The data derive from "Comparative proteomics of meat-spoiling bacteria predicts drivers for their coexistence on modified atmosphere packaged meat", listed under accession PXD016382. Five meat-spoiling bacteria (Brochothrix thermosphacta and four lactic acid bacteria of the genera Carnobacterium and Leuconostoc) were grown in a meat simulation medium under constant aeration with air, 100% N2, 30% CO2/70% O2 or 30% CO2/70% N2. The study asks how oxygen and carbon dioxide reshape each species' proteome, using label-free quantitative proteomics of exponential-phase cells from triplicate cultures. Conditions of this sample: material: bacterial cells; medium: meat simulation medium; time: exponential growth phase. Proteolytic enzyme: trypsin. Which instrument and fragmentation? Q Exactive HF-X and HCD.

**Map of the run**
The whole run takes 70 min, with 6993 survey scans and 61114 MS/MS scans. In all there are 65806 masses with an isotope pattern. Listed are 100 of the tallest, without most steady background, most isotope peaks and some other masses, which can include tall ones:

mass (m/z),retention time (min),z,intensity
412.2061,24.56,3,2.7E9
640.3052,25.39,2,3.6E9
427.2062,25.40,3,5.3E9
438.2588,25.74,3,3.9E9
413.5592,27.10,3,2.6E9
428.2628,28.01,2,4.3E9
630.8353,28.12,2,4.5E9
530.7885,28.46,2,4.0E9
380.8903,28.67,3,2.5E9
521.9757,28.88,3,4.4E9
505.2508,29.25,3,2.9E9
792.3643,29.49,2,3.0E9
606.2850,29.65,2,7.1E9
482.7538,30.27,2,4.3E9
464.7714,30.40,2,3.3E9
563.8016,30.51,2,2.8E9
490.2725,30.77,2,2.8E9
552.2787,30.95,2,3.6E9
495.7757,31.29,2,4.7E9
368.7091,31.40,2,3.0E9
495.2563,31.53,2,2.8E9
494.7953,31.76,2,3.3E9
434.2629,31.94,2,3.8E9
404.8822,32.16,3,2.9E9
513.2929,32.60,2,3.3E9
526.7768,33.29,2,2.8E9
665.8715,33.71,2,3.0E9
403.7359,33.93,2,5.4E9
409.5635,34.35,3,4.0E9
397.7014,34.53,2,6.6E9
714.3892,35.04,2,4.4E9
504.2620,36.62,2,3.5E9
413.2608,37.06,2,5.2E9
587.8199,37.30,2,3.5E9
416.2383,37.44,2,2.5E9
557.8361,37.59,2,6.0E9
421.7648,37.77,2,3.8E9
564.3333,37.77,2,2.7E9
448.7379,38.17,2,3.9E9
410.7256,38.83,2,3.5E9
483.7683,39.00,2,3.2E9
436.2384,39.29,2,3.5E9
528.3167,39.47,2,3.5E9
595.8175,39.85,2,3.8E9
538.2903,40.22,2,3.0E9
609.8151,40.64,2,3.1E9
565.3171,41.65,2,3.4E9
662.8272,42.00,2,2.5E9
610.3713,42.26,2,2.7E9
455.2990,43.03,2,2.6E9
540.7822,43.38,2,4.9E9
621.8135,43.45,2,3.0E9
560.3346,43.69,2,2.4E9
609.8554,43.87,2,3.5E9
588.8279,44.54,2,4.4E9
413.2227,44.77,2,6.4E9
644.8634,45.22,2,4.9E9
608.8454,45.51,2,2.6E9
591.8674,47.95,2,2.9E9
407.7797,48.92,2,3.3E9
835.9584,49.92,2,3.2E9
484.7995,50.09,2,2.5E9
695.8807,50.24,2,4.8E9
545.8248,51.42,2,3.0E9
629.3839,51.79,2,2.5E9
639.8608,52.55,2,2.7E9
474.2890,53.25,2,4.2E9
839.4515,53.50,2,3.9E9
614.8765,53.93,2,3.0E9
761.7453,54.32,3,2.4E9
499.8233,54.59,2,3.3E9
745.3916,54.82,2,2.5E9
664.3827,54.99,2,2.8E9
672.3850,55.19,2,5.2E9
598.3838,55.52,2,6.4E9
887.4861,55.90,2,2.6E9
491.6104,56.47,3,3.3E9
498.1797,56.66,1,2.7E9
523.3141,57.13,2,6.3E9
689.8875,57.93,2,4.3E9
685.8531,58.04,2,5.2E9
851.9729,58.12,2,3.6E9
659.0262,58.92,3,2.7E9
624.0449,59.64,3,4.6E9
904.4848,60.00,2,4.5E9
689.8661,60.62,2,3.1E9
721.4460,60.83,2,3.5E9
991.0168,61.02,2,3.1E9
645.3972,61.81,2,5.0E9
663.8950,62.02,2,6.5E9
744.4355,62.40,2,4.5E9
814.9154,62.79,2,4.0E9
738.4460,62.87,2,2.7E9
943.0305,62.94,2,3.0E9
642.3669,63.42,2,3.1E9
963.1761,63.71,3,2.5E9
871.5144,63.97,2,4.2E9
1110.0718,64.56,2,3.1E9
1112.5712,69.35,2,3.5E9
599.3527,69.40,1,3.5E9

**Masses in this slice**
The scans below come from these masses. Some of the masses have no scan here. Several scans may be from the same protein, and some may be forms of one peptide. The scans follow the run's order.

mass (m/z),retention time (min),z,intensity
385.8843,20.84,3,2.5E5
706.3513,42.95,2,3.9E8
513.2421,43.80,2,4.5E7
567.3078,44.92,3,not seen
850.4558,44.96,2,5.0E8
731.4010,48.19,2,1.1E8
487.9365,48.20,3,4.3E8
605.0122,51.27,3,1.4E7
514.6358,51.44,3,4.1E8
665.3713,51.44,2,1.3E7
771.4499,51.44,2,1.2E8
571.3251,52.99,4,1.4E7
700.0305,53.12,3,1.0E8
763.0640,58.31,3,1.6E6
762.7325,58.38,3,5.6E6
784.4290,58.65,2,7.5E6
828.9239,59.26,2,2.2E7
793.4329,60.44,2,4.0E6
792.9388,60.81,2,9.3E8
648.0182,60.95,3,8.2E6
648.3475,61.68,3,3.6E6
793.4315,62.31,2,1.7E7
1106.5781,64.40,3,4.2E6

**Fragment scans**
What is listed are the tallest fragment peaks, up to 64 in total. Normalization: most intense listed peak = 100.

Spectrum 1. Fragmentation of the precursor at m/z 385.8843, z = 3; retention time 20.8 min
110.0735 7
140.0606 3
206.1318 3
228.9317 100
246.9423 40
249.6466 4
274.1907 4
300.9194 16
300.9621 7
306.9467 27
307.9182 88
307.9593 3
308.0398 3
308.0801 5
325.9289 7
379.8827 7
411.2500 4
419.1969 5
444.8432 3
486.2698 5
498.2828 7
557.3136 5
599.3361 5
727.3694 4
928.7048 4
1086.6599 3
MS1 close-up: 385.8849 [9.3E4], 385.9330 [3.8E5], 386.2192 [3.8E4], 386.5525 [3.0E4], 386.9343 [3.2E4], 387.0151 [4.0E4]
Likeliest peptide: IRDTATSHVR
Reliability: 90%
Next best: n/a
Assignments:
mz,ion
110.07,imm H
206.13,y3^2
249.65,y4^2
274.19,y2
379.88,precursor-H2O^3
411.25,y3
486.27,b4
498.28,y4
557.31,b5
599.34,y5
727.37,b7-H2O

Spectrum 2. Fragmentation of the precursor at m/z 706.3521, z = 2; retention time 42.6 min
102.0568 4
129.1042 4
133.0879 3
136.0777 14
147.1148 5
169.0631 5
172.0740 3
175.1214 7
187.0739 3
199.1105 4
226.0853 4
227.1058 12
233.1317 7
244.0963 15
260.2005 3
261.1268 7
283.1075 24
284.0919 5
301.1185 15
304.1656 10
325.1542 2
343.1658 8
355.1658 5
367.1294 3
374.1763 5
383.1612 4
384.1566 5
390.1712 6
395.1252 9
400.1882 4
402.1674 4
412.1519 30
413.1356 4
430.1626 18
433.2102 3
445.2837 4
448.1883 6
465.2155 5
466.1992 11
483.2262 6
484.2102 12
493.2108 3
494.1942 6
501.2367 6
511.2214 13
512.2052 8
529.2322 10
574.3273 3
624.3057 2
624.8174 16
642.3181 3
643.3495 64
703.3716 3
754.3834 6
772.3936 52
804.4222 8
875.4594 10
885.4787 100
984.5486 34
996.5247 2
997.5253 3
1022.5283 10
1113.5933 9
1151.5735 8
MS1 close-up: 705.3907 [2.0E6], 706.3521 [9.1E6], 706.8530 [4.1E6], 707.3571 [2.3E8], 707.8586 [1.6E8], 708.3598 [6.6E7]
Likeliest peptide: YPEFATEEGQLK
Reliability: 90%
Next best: n/a
Assignments:
mz,ion
102.06,imm E
129.10,y1-H2O
136.08,imm Y
147.11,y1
233.13,a2
260.20,y2
261.13,b2
390.17,b3
445.28,y4
574.33,y5
624.82,y11^2
703.37,y6
804.42,y7
875.46,y8
1022.53,y9
1151.57,y10

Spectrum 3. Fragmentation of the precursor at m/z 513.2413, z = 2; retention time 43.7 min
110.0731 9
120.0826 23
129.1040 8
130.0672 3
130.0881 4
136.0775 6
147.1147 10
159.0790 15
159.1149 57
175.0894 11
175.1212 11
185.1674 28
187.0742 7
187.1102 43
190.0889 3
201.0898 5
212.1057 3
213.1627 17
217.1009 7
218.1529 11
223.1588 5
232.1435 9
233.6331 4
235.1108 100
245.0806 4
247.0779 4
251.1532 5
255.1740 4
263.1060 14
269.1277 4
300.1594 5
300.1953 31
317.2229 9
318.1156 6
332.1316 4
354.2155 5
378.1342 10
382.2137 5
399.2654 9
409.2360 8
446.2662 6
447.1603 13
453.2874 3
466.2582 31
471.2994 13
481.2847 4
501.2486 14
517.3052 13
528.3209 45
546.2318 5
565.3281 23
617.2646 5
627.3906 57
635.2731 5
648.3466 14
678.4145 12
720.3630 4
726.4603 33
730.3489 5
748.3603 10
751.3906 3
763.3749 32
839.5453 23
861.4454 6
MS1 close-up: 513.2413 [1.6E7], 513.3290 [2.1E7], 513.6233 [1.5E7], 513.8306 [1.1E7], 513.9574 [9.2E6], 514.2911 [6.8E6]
Likeliest peptide: DFDMAEVAK
Reliability: 99%
Next best: n/a
Assignments:
mz,ion
120.08,imm F
129.10,y1-H2O
130.09,y1-NH3
147.11,y1
218.15,y2
235.11,a2
263.11,b2
300.16,internal-AEV
300.20,y3-NH3
317.22,y3
318.12,internal-DMA
332.13,internal-MAE
378.13,b3
446.27,y4
447.16,internal-DMAE
517.31,y5
648.35,y6
763.37,y7
Likely also present: SVIVVGPNLK/2 at m/z 513.33, with b2 187.11, b4 399.27, y4 471.30, y5 528.32, y6 627.39, y7 726.46, y8 839.55

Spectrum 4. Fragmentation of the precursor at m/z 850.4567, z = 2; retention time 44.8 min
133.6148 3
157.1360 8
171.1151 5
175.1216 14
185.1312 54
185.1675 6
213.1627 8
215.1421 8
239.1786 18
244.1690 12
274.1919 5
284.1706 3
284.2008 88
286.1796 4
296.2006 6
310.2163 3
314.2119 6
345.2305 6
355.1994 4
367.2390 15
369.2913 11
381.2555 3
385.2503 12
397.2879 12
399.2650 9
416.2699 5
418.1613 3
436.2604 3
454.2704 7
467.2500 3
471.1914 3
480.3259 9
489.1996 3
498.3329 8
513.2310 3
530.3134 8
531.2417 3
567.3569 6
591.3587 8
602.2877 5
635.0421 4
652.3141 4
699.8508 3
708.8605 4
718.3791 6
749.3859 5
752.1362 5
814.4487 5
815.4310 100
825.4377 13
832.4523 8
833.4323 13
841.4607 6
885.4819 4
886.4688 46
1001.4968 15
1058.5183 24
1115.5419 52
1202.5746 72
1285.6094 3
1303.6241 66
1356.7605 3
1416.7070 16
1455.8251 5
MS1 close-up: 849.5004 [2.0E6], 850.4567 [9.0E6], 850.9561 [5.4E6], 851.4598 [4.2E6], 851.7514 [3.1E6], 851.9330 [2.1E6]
Likeliest peptide: IAVLTSGGDAPGMNAAVR
Reliability: 99%
Next best: n/a
Assignments:
mz,ion
157.14,a2
171.12,internal-AV
175.12,y1
185.13,b2
185.17,internal-VL-CO
213.16,internal-VL
215.14,internal-LT
274.19,y2
284.20,b3
296.20,internal-VLT-H2O
314.21,internal-VLT
345.23,y3
369.29,a4
385.25,internal-AVLT
397.29,b4
416.27,y4
480.33,b5-H2O
498.33,b5
530.31,y5
567.36,b6-H2O
652.31,y14^2
699.85,y15-H2O^2
708.86,y15^2
718.38,y7
749.39,y16-H2O^2
814.45,b9
815.43,y8
885.48,b10
886.47,y9
1001.50,y10
1058.52,y11
1115.54,y12
1202.57,y13
1285.61,y14-H2O
1303.62,y14
1416.71,y15

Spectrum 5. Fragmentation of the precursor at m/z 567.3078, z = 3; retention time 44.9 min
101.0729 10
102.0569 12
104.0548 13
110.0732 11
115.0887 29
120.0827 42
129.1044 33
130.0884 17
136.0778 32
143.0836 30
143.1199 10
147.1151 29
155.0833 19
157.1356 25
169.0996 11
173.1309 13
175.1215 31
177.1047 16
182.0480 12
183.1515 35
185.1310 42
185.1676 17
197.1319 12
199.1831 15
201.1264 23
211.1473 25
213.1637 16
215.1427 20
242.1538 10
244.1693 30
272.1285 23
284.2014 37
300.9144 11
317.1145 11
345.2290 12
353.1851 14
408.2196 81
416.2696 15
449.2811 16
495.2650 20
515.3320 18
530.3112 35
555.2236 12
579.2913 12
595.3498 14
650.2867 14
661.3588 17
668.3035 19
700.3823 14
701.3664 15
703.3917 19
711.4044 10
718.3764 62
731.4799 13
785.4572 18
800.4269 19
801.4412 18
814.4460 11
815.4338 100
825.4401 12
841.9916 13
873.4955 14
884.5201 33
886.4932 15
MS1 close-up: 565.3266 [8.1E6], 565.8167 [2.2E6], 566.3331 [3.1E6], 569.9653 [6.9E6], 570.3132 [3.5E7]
Same neutral mass as scan 4, at another charge and at about the same time. Recurring here: that scan's b3, b9, y1, y3, y4, y5, y7 and y8.
Likeliest peptide: IAVLTSGGDAPGMNAAVR
Reliability: 99%
Next best: n/a
Assignments:
mz,ion
104.05,imm M
157.14,a2
175.12,y1
185.13,b2
242.15,internal-AAV
284.20,b3
317.11,internal-SGGD
345.23,y3
408.22,y8^2
416.27,y4
530.31,y5
661.36,y6
718.38,y7
814.45,b9
815.43,y8

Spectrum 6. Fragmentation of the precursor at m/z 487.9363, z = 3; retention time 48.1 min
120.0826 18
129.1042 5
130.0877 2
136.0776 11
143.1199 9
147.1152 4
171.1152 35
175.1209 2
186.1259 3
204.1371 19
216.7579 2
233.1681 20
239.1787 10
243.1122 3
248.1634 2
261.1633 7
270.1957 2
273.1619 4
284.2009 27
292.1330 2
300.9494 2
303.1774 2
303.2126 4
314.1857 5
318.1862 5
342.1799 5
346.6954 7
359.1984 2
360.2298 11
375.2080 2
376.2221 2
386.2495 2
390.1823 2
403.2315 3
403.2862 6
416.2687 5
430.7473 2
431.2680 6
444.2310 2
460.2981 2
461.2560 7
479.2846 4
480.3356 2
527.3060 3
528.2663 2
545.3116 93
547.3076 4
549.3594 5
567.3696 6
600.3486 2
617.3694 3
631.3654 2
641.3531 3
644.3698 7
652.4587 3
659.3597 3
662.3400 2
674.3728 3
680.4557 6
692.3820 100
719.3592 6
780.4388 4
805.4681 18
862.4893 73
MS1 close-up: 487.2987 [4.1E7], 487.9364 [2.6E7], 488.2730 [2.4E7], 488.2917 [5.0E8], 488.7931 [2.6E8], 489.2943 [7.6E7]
Likeliest peptide: KLSISDVGDMIQR
Reliability: 90%
Next best: n/a
Assignments:
mz,ion
175.12,y1
303.18,y2
416.27,y3
547.31,y4
644.37,b6
662.34,y5
719.36,y6

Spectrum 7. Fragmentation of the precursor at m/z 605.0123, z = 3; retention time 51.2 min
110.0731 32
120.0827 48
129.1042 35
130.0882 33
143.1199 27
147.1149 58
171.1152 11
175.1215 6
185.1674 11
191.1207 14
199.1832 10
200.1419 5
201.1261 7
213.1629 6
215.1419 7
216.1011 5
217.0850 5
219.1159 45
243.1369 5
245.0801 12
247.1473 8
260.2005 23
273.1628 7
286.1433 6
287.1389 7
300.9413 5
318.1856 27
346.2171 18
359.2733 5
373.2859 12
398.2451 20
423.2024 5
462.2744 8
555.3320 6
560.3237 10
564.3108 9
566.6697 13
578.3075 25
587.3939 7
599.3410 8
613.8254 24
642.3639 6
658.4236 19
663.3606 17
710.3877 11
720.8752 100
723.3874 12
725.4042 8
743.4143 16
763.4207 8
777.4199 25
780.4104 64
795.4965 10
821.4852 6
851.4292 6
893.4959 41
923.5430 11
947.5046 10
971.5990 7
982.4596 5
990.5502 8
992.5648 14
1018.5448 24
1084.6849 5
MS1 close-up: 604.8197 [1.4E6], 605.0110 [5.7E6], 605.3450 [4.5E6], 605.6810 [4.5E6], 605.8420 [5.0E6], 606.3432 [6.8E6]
Likeliest peptide: DRVLASTFGAHAVDLLK
Reliability: 99%
Next best: n/a
Assignments:
mz,ion
110.07,imm H
120.08,imm F
129.10,y1-H2O
130.09,y1-NH3
143.12,internal-AV-CO
147.11,y1
171.12,internal-AV
185.17,internal-VL-CO
213.16,internal-VL
260.20,y2
286.14,internal-AVD
373.29,y3
398.25,y7^2
423.20,internal-HAVD
462.27,y9^2
555.33,b5
566.67,y16^3
578.31,b11^2
599.34,precursor-NH3^3
613.83,b12^2
642.36,b6
658.42,y6
663.36,b13^2
720.88,b14^2
725.40,b7-H2O
743.41,b7
777.42,b15^2
923.54,y9
947.50,b9
990.55,a10
1018.54,b10
Likely also present: FAVLGYSNALR/2 at m/z 605.84, with y1 175.12, b2 219.12, b3 318.19, y5 560.32, y6 723.39, y7 780.41, y8 893.50, y9 992.56

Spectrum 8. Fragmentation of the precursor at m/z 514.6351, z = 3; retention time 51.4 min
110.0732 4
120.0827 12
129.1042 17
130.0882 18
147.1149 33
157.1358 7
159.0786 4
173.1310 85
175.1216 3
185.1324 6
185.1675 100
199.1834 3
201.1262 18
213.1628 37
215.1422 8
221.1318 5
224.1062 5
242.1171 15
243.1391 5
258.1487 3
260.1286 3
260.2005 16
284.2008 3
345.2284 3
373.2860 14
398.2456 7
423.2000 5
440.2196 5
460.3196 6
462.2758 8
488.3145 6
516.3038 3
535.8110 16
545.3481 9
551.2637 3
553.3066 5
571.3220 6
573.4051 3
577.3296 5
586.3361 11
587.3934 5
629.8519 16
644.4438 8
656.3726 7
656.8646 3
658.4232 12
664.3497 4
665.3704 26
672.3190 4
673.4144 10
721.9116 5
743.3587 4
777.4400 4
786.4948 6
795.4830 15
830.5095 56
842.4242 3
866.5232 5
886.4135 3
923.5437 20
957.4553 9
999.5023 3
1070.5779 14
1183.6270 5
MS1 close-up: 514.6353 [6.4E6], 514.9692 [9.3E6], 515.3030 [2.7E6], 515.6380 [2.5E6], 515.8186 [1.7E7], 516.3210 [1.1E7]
Relative to scan 7, the neutral mass is about 271.13 Da lighter. The peaks in common include that scan's y1, y2, y3, y6, y7^2, y9 and y9^2. Shifted by that mass: that scan's b5 to 284.20 (b3 here).
Likeliest peptide: VLASTFGAHAVDLLK
Reliability: 99%
Next best: n/a
Assignments:
mz,ion
110.07,imm H
120.08,imm F
129.10,y1-H2O
130.09,y1-NH3
147.11,y1
157.14,internal-LA-CO
159.08,internal-AS
185.13,internal-LA
185.17,a2
213.16,b2
242.12,internal-AST-H2O
260.13,internal-AST
260.20,y2
284.20,b3
373.29,y3
398.25,y7^2
462.28,y9^2
488.31,y4
535.81,y10^2
577.33,y11-H2O^2
586.34,y11^2
629.85,y12^2
658.42,y6
665.37,y13^2
721.91,y14^2
795.48,y7
866.52,y8
923.54,y9

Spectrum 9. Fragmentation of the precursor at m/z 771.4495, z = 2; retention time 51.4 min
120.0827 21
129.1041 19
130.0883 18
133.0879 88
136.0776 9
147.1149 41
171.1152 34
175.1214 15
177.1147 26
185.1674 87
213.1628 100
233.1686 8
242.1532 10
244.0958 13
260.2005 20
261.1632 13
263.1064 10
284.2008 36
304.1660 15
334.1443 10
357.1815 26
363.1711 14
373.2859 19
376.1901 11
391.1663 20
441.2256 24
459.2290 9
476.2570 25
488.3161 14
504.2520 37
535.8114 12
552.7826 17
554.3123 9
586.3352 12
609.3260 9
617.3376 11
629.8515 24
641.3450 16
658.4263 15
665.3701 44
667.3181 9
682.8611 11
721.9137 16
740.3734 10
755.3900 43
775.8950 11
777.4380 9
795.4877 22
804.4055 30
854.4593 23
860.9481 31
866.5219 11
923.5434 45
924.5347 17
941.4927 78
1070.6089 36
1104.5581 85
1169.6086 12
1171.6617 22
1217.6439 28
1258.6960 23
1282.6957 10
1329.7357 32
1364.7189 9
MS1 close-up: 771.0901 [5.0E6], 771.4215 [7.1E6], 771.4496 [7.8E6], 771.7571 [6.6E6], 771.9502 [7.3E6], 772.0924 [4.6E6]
The same neutral mass as scan 8, at another charge and at about the same time. The peaks in common include scan 8's y7, y8, y9, y10^2, y11^2, y12^2, y13^2 and y14^2.
Likeliest peptide: VLASTFGAHAVDLLK
Reliability: 99%
Next best: n/a
Assignments:
mz,ion
120.08,imm F
129.10,y1-H2O
130.09,y1-NH3
147.11,y1
171.12,internal-AV
185.17,a2
213.16,b2
260.20,y2
284.20,b3
373.29,y3
488.32,y4
535.81,y10^2
586.34,y11^2
629.85,y12^2
658.43,y6
665.37,y13^2
721.91,y14^2
795.49,y7
866.52,y8
923.54,y9
1070.61,y10
1169.61,b12
1171.66,y11
1258.70,y12
1282.70,b13
1329.74,y13

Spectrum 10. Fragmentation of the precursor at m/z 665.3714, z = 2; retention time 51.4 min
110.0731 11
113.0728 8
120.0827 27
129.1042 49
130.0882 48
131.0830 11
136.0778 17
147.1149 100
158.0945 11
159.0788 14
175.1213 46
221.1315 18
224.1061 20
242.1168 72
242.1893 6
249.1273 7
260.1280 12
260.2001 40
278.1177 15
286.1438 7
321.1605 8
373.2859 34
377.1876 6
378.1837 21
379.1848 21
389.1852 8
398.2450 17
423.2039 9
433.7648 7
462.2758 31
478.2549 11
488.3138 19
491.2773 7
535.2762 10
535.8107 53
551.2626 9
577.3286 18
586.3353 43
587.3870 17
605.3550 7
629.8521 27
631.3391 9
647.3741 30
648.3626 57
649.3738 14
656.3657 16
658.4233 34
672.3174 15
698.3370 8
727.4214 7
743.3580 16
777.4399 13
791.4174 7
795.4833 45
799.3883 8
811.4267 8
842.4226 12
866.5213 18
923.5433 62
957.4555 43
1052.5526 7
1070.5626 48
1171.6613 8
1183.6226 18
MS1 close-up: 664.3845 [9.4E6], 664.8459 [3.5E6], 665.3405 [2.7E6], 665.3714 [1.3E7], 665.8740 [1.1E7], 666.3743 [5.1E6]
Compared with scan 8, the neutral mass is about 212.16 Da lighter. The two peak together, so the shorter may have broken off the longer in the ion source. Shared peaks include scan 8's y7, y7^2, y8, y9, y9^2, y10^2, y11^2 and y12^2.
Likeliest peptide: ASTFGAHAVDLLK
Reliability: 99%
Next best: n/a
Assignments:
mz,ion
110.07,imm H
120.08,imm F
129.10,y1-H2O
130.09,y1-NH3
131.08,a2
147.11,y1
159.08,b2
221.13,internal-TF-CO
242.12,b3-H2O
242.19,y2-H2O
249.13,internal-TF
260.13,b3
260.20,y2
286.14,internal-AVD
373.29,y3
377.19,internal-TFGA
389.19,b4-H2O
398.25,y7^2
423.20,internal-HAVD
433.76,y8^2
462.28,y9^2
488.31,y4
535.81,y10^2
577.33,y11-H2O^2
586.34,y11^2
587.39,y5
629.85,y12^2
656.37,precursor-H2O^2
658.42,y6
672.32,b7
743.36,b8
795.48,y7
842.42,b9
866.52,y8
923.54,y9
957.46,b10
1171.66,y11
1183.62,b12

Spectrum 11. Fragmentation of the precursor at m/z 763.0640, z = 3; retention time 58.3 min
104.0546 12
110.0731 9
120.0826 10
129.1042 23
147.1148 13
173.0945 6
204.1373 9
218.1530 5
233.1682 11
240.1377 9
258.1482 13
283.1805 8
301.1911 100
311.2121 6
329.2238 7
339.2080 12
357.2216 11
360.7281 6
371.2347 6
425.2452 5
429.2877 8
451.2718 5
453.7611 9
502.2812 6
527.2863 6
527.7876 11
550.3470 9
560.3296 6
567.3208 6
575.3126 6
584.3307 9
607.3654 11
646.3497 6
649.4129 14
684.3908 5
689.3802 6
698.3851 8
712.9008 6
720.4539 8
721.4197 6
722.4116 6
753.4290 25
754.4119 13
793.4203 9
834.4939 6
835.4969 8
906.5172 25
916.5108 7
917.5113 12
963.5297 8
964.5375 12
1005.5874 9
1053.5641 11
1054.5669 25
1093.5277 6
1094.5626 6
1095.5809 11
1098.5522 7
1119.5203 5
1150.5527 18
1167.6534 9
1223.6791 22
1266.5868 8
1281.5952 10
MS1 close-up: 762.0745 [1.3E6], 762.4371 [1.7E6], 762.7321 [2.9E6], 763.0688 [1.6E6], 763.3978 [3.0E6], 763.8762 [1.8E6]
Likeliest peptide: HSLIVVAEGVMGGNEFADELAK at M+1
Reliability: 99%
Next best: n/a
Assignments:
mz,ion
104.05,imm M
110.07,imm H
120.08,imm F
129.10,y1-H2O
147.11,y1
218.15,y2
360.73,b7^2
451.27,b4
453.76,b9^2
550.35,b5
575.31,y5
646.35,y6
649.41,b6
720.45,b7
793.42,y7
906.52,b9
1005.59,b10
1093.53,y10
1150.55,y11
1281.60,y12

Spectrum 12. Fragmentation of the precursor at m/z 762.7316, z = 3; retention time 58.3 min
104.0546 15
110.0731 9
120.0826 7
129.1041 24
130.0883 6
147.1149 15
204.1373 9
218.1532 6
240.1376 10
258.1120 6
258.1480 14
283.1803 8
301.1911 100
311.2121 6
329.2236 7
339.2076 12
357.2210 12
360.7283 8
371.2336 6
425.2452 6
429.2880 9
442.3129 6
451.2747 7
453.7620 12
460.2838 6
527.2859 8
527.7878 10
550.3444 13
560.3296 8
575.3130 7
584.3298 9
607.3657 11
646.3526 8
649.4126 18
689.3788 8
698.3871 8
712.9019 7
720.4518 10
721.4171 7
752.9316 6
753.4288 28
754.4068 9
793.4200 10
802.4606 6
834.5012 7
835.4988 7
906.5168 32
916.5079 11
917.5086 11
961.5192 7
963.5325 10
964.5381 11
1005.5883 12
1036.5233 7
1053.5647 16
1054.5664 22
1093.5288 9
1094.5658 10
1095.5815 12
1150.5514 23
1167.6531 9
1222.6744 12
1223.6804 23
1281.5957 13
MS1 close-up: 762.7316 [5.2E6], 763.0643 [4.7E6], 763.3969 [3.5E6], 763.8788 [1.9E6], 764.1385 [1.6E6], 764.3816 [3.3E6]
Likeliest peptide: HSLIVVAEGVMGGNEFADELAK
Reliability: 99%
Next best: n/a
Assignments:
mz,ion
104.05,imm M
110.07,imm H
120.08,imm F
129.10,y1-H2O
130.09,y1-NH3
147.11,y1
218.15,y2
258.11,internal-AEG
360.73,b7^2
451.27,b4
453.76,b9^2
460.28,y4
550.34,b5
575.31,y5
646.35,y6
649.41,b6
720.45,b7
793.42,y7
906.52,b9
1005.59,b10
1093.53,y10
1150.55,y11
1281.60,y12

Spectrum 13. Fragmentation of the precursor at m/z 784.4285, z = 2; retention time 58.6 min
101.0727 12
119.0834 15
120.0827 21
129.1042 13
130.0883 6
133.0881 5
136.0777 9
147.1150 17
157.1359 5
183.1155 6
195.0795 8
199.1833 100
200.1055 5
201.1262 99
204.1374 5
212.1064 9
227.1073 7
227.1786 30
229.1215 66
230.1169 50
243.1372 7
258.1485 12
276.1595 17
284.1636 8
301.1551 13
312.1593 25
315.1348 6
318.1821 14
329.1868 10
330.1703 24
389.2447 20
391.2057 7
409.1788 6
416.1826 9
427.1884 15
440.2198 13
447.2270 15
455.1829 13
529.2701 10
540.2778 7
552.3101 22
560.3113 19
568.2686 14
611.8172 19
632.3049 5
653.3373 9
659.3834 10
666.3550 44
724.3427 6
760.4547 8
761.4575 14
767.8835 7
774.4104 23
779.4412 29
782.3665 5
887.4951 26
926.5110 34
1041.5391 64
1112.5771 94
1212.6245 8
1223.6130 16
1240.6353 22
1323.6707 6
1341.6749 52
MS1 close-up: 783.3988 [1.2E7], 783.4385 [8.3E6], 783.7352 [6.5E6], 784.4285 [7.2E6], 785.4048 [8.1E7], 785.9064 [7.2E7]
Likeliest peptide: LIEN(-nh3)DIIDVLENGK
Reliability: 70%
Next best: something unlisted (confidence 30%)
Assignments:
mz,ion
129.10,y1-H2O
130.09,y1-NH3
147.12,y1
199.18,a2
204.14,y2
227.18,b2
301.16,y3-NH3
318.18,y3
447.23,y4
455.18,internal-IEN(-nh3)D
540.28,a5
560.31,y5
568.27,b5
659.38,y6
774.41,y7
887.50,y8
1212.62,y11
1323.67,y12-H2O
1341.67,y12

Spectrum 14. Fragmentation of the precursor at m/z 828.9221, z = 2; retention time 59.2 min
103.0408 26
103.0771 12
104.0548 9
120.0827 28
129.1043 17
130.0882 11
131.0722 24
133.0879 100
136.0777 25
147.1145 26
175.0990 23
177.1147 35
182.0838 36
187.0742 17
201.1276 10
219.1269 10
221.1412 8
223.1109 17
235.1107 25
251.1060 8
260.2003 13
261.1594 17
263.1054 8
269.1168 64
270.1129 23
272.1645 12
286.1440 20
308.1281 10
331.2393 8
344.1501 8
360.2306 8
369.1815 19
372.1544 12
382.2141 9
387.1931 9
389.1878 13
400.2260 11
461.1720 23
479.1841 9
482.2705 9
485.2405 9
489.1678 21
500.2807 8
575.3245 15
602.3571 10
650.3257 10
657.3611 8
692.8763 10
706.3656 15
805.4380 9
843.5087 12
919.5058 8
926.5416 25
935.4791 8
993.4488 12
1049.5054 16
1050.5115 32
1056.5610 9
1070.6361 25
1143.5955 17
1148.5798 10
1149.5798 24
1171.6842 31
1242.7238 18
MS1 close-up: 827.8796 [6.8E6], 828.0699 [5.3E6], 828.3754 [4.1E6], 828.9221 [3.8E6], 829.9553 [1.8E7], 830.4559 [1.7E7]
Likeliest peptide: ADLSLYQLNQEISY
Reliability: 90%
Next best: n/a
Assignments:
mz,ion
136.08,imm Y
182.08,y1
187.07,b2
251.11,y2-H2O
269.12,y2
272.16,a3
369.18,b4-H2O
387.19,b4
482.27,b5-H2O
500.28,b5
Likely also present: EDNFVDEVMSQVNK/2 at m/z 827.39, with y1 147.11, y2 261.16, y3 360.23, y5 575.32, y6 706.37, y7 805.44, y9 1049.51, y10 1148.58

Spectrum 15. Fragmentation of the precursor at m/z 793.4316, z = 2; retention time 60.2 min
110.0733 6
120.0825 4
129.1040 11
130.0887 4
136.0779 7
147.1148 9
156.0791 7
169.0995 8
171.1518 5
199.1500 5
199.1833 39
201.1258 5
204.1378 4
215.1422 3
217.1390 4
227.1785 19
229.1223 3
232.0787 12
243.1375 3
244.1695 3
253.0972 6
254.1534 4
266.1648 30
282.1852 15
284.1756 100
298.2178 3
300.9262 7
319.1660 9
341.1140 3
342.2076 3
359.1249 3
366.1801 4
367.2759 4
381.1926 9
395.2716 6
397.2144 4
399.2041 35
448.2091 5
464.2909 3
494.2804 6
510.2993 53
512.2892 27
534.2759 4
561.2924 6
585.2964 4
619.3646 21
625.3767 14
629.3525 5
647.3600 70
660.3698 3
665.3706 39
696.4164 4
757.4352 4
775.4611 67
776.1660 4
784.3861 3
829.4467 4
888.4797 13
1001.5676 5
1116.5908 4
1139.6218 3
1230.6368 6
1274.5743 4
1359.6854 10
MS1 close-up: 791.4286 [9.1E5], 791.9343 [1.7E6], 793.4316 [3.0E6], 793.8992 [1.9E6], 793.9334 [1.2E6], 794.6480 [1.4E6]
Likeliest peptide: LIENDIIDVLEN(deam)GK
Reliability: 99%
Next best: n/a
Assignments:
mz,ion
129.10,y1-H2O
130.09,y1-NH3
147.11,y1
199.18,a2
204.14,y2
227.18,b2
319.17,y3
448.21,y4
561.29,y5
585.30,b5
660.37,y6
888.48,y8
1001.57,y9
1116.59,y10
1230.64,y11
1359.69,y12

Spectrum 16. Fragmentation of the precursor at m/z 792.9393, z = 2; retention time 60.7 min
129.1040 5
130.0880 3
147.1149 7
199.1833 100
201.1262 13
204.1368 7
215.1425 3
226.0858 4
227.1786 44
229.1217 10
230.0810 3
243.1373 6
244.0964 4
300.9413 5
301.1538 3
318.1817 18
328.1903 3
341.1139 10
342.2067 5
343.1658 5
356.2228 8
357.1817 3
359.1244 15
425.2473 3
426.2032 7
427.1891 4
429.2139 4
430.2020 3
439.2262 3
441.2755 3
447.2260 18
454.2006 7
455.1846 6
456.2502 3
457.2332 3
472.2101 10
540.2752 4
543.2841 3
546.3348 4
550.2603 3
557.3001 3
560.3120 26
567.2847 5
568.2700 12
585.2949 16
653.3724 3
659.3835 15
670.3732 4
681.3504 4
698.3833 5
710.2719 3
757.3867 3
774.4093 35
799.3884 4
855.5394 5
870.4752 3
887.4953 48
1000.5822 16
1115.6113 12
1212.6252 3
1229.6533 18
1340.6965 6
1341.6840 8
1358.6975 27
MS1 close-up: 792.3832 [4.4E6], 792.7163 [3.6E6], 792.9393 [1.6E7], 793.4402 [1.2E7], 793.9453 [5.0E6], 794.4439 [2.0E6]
Relative to scan 15, the neutral mass is about 0.98 Da lighter. Shared peaks include that scan's b2, b5, y1 and y2. Shifted by that mass: scan 15's y3 to 318.18, y4 to 447.23, y5 to 560.31, y6 to 659.38, y8 to 887.50.
Likeliest peptide: LIENDIIDVLENGK
Reliability: 99%
Next best: n/a
Assignments:
mz,ion
129.10,y1-H2O
130.09,y1-NH3
147.11,y1
199.18,a2
201.13,internal-DI-CO
204.14,y2
215.14,internal-IE-CO
226.09,internal-EN-H2O
227.18,b2
229.12,internal-DI
230.08,internal-ND
243.14,internal-IE
244.10,internal-EN
301.15,y3-NH3
318.18,y3
328.19,internal-IDV
341.11,internal-END-H2O
342.21,internal-DII
343.17,internal-NDI
356.22,b3
357.18,internal-IEN
359.12,internal-END
429.21,y4-H2O
430.20,y4-NH3
441.28,internal-IIDV
447.23,y4
456.25,internal-NDII
457.23,internal-DIID
472.21,internal-IEND
543.28,y5-NH3
557.30,a5
560.31,y5
567.28,b5-H2O
568.27,b5-NH3
585.29,b5
659.38,y6
681.35,b6-NH3
698.38,b6
757.39,y7-NH3
774.41,y7
870.48,y8-NH3
887.50,y8
1000.58,y9
1115.61,y10
1212.63,y11-NH3
1229.65,y11
1340.70,y12-H2O
1341.68,y12-NH3
1358.70,y12

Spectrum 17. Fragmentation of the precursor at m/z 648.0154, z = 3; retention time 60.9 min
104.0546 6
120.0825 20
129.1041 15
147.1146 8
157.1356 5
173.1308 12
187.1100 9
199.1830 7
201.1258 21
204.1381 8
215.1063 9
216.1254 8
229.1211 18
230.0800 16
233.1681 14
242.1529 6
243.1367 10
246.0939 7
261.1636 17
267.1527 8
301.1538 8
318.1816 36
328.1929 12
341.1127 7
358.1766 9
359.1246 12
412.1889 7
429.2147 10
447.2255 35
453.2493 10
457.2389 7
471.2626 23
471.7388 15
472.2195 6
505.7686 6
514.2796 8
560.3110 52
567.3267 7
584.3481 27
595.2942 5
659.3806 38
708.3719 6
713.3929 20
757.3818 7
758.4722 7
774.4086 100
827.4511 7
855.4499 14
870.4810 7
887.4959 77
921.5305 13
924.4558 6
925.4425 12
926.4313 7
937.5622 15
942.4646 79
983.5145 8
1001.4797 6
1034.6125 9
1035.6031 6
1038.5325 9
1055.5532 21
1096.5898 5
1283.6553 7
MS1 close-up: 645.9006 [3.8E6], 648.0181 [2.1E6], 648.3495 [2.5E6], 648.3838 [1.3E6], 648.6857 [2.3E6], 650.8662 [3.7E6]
Relative to scan 16, the neutral mass is about 357.16 Da heavier. Recurring here: scan 16's y1, y2, y3, y4, y5, y6, y7 and y8. Shifted by that mass: that scan's b2 to 584.35 (b5 here), b3 to 713.39 (b6 here), b5 to 942.46 (b8 here), b6 to 1055.55 (b9 here).
Likeliest peptide: DNKLIENDIIDVLENGK
Reliability: 90%
Next best: n/a
Assignments:
mz,ion
129.10,y1-H2O
147.11,y1
187.11,y2-NH3
201.13,internal-DI-CO
204.14,y2
215.11,internal-DV
229.12,internal-DI
230.08,b2
243.14,internal-IE
301.15,y3-NH3
318.18,y3
328.19,internal-IDV
341.11,internal-END-H2O
358.18,b3
359.12,internal-END
429.21,y4-H2O
447.23,y4
453.25,b4-H2O
471.26,b4
471.74,b8^2
560.31,y5
567.33,b5-NH3
584.35,b5
659.38,y6
713.39,b6
757.38,y7-NH3
774.41,y7
887.50,y8
924.46,b8-H2O
925.44,b8-NH3
942.46,b8
1038.53,b9-NH3
1055.55,b9
1283.66,b11

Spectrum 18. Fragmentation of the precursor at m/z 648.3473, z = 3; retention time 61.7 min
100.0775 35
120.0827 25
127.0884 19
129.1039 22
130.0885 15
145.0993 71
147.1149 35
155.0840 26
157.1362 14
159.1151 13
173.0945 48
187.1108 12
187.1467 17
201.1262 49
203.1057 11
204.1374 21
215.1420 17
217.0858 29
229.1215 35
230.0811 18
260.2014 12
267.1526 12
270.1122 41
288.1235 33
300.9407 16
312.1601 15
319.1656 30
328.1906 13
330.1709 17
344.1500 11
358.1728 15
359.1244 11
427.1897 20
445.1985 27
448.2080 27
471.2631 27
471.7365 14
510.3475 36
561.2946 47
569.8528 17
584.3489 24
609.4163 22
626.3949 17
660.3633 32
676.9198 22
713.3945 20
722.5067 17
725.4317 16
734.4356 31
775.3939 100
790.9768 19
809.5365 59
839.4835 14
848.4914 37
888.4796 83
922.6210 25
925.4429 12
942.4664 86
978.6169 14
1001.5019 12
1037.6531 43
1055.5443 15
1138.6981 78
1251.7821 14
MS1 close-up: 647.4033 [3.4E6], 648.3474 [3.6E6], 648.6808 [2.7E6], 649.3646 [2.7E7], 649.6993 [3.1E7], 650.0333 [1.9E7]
Against scan 17, the neutral mass is about 1.00 Da heavier. Shared peaks include that scan's b4, b5, b6, b8, b8^2, b9, y1 and y2. Moved by the same mass: that scan's y5 to 561.29, y6 to 660.36, y7 to 775.39, y8 to 888.48.
Likeliest peptide: DNKLIENDIIDVLEN(deam)GK
Reliability: 99%
Next best: n/a
Assignments:
mz,ion
129.10,y1-H2O
130.09,y1-NH3
147.11,y1
187.11,y2-NH3
204.14,y2
230.08,b2
319.17,y3
328.19,internal-IDV
358.17,b3
359.12,internal-END
448.21,y4
471.26,b4
471.74,b8^2
561.29,y5
584.35,b5
660.36,y6
713.39,b6
775.39,y7
888.48,y8
925.44,b8-NH3
942.47,b8
1055.54,b9

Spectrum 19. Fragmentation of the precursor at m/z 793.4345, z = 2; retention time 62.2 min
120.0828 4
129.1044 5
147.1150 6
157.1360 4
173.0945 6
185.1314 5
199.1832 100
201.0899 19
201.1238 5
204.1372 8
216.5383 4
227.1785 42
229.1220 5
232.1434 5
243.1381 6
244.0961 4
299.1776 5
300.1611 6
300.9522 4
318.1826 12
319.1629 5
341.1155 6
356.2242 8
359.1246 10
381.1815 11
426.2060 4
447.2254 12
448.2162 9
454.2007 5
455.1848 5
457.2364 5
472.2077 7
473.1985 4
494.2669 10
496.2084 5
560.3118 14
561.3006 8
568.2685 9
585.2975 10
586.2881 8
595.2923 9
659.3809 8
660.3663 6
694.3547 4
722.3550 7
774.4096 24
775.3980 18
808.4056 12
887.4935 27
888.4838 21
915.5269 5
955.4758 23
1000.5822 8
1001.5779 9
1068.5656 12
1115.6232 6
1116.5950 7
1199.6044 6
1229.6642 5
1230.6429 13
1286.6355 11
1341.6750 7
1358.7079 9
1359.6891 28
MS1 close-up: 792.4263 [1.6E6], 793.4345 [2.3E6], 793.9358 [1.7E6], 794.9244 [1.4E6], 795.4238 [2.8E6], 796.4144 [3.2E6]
Same precursor as scan 15, but 2 min later. A modification may sit on another residue here, which would move the fragments between the two sites. Recurring here: that scan's b2, y1, y2, y11 and y12.
Likeliest peptide: LIEN(deam)DIIDVLENGK
Reliability: 75%
Next best: LIENDIIDVLENGK at M+1 (confidence 5%); something unlisted (confidence 20%)
The extra dalton could be deamidation or an isotope peak.
Assignments, assuming the first:
mz,ion
129.10,y1-H2O
147.12,y1
199.18,a2
204.14,y2
227.18,b2
229.12,internal-DI
243.14,internal-IE
244.10,internal-EN
318.18,y3
356.22,b3
447.23,y4
457.24,internal-N(deam)DII
560.31,y5
568.27,b5-H2O
659.38,y6
774.41,y7
887.49,y8
1000.58,y9
1001.58,y9 M+1
1230.64,y11
1341.68,y12-H2O
1359.69,y12

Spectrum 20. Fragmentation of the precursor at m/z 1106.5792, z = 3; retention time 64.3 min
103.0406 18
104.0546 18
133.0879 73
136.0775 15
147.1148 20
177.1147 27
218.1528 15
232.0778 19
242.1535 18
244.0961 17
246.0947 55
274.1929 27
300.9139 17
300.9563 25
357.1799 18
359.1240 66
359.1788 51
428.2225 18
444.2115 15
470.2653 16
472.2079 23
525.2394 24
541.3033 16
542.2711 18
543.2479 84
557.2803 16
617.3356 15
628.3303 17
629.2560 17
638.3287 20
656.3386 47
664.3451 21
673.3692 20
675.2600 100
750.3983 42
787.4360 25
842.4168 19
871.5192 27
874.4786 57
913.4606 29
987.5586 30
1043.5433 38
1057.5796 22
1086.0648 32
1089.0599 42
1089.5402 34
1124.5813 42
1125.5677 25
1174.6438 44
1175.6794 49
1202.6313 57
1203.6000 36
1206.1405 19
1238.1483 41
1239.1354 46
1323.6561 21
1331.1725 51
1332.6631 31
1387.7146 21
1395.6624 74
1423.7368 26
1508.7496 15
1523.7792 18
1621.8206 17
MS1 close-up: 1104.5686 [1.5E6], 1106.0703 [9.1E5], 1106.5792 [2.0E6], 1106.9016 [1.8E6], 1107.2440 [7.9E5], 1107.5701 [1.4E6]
Likeliest peptide: DAGDIALWAGVAGGAEQIIIPEKDFDM(ox)AEVAK at M+1
Reliability: 90%
Next best: n/a
Assignments:
mz,ion
104.05,imm M
147.11,y1
218.15,y2
244.10,b3
357.18,internal-AGDI
359.12,b4
444.21,a5
472.21,b5
525.24,b6-H2O
543.25,b6
638.33,b7-H2O
656.34,b7
664.35,y6
842.42,b8
913.46,b9
1089.06,y20^2
1124.58,y21^2
1202.63,y23^2
1206.14,y24-CH4SO^2
1238.15,y24^2
1331.17,y25^2
1387.71,y26^2
1395.66,y12
1508.75,y13
1621.82,y14

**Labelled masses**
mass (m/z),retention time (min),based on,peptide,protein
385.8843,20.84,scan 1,IRDTATSHVR,pfkA
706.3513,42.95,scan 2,YPEFATEEGQLK,pfkA
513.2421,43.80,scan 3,DFDMAEVAK,pfkA
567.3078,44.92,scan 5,IAVLTSGGDAPGMNAAVR,pfkA
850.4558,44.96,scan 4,IAVLTSGGDAPGMNAAVR,pfkA
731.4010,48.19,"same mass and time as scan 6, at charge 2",KLSISDVGDMIQR,pfkA
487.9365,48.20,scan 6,KLSISDVGDMIQR,pfkA
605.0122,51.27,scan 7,DRVLASTFGAHAVDLLK,pfkA
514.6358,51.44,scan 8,VLASTFGAHAVDLLK,pfkA
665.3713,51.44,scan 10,ASTFGAHAVDLLK,pfkA
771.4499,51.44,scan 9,VLASTFGAHAVDLLK,pfkA
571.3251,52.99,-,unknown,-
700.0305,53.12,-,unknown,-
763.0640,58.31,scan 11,HSLIVVAEGVMGGNEFADELAK at M+1,pfkA
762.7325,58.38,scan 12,HSLIVVAEGVMGGNEFADELAK,pfkA
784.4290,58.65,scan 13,LIEN(-nh3)DIIDVLENGK (uncertain),"pfkA, if the peptide is right"
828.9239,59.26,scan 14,ADLSLYQLNQEISY,pfkA
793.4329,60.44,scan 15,LIENDIIDVLEN(deam)GK,pfkA
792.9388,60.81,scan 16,LIENDIIDVLENGK,pfkA
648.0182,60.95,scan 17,DNKLIENDIIDVLENGK,pfkA
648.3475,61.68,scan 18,DNKLIENDIIDVLEN(deam)GK,pfkA
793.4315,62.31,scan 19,LIEN(deam)DIIDVLENGK (uncertain),"pfkA, if the peptide is right"
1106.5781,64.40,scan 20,DAGDIALWAGVAGGAEQIIIPEKDFDM(ox)AEVAK at M+1,pfkA

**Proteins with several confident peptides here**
- Scans 1, 2, 3, 4, 5, 6, 7, 8, 9, 10, 11, 12, 14, 15, 16, 17, 18 and 20: 13 peptides of ATP-dependent 6-phosphofructokinase (pfkA, A0A2R8A0G9). These scans cover residues 4-21, 51-63, 73-84, 153-162, 172-203, 215-236, 260-276, 288-304 and 307-320 of its 320 residues. Scans 13 and 19 may belong here too.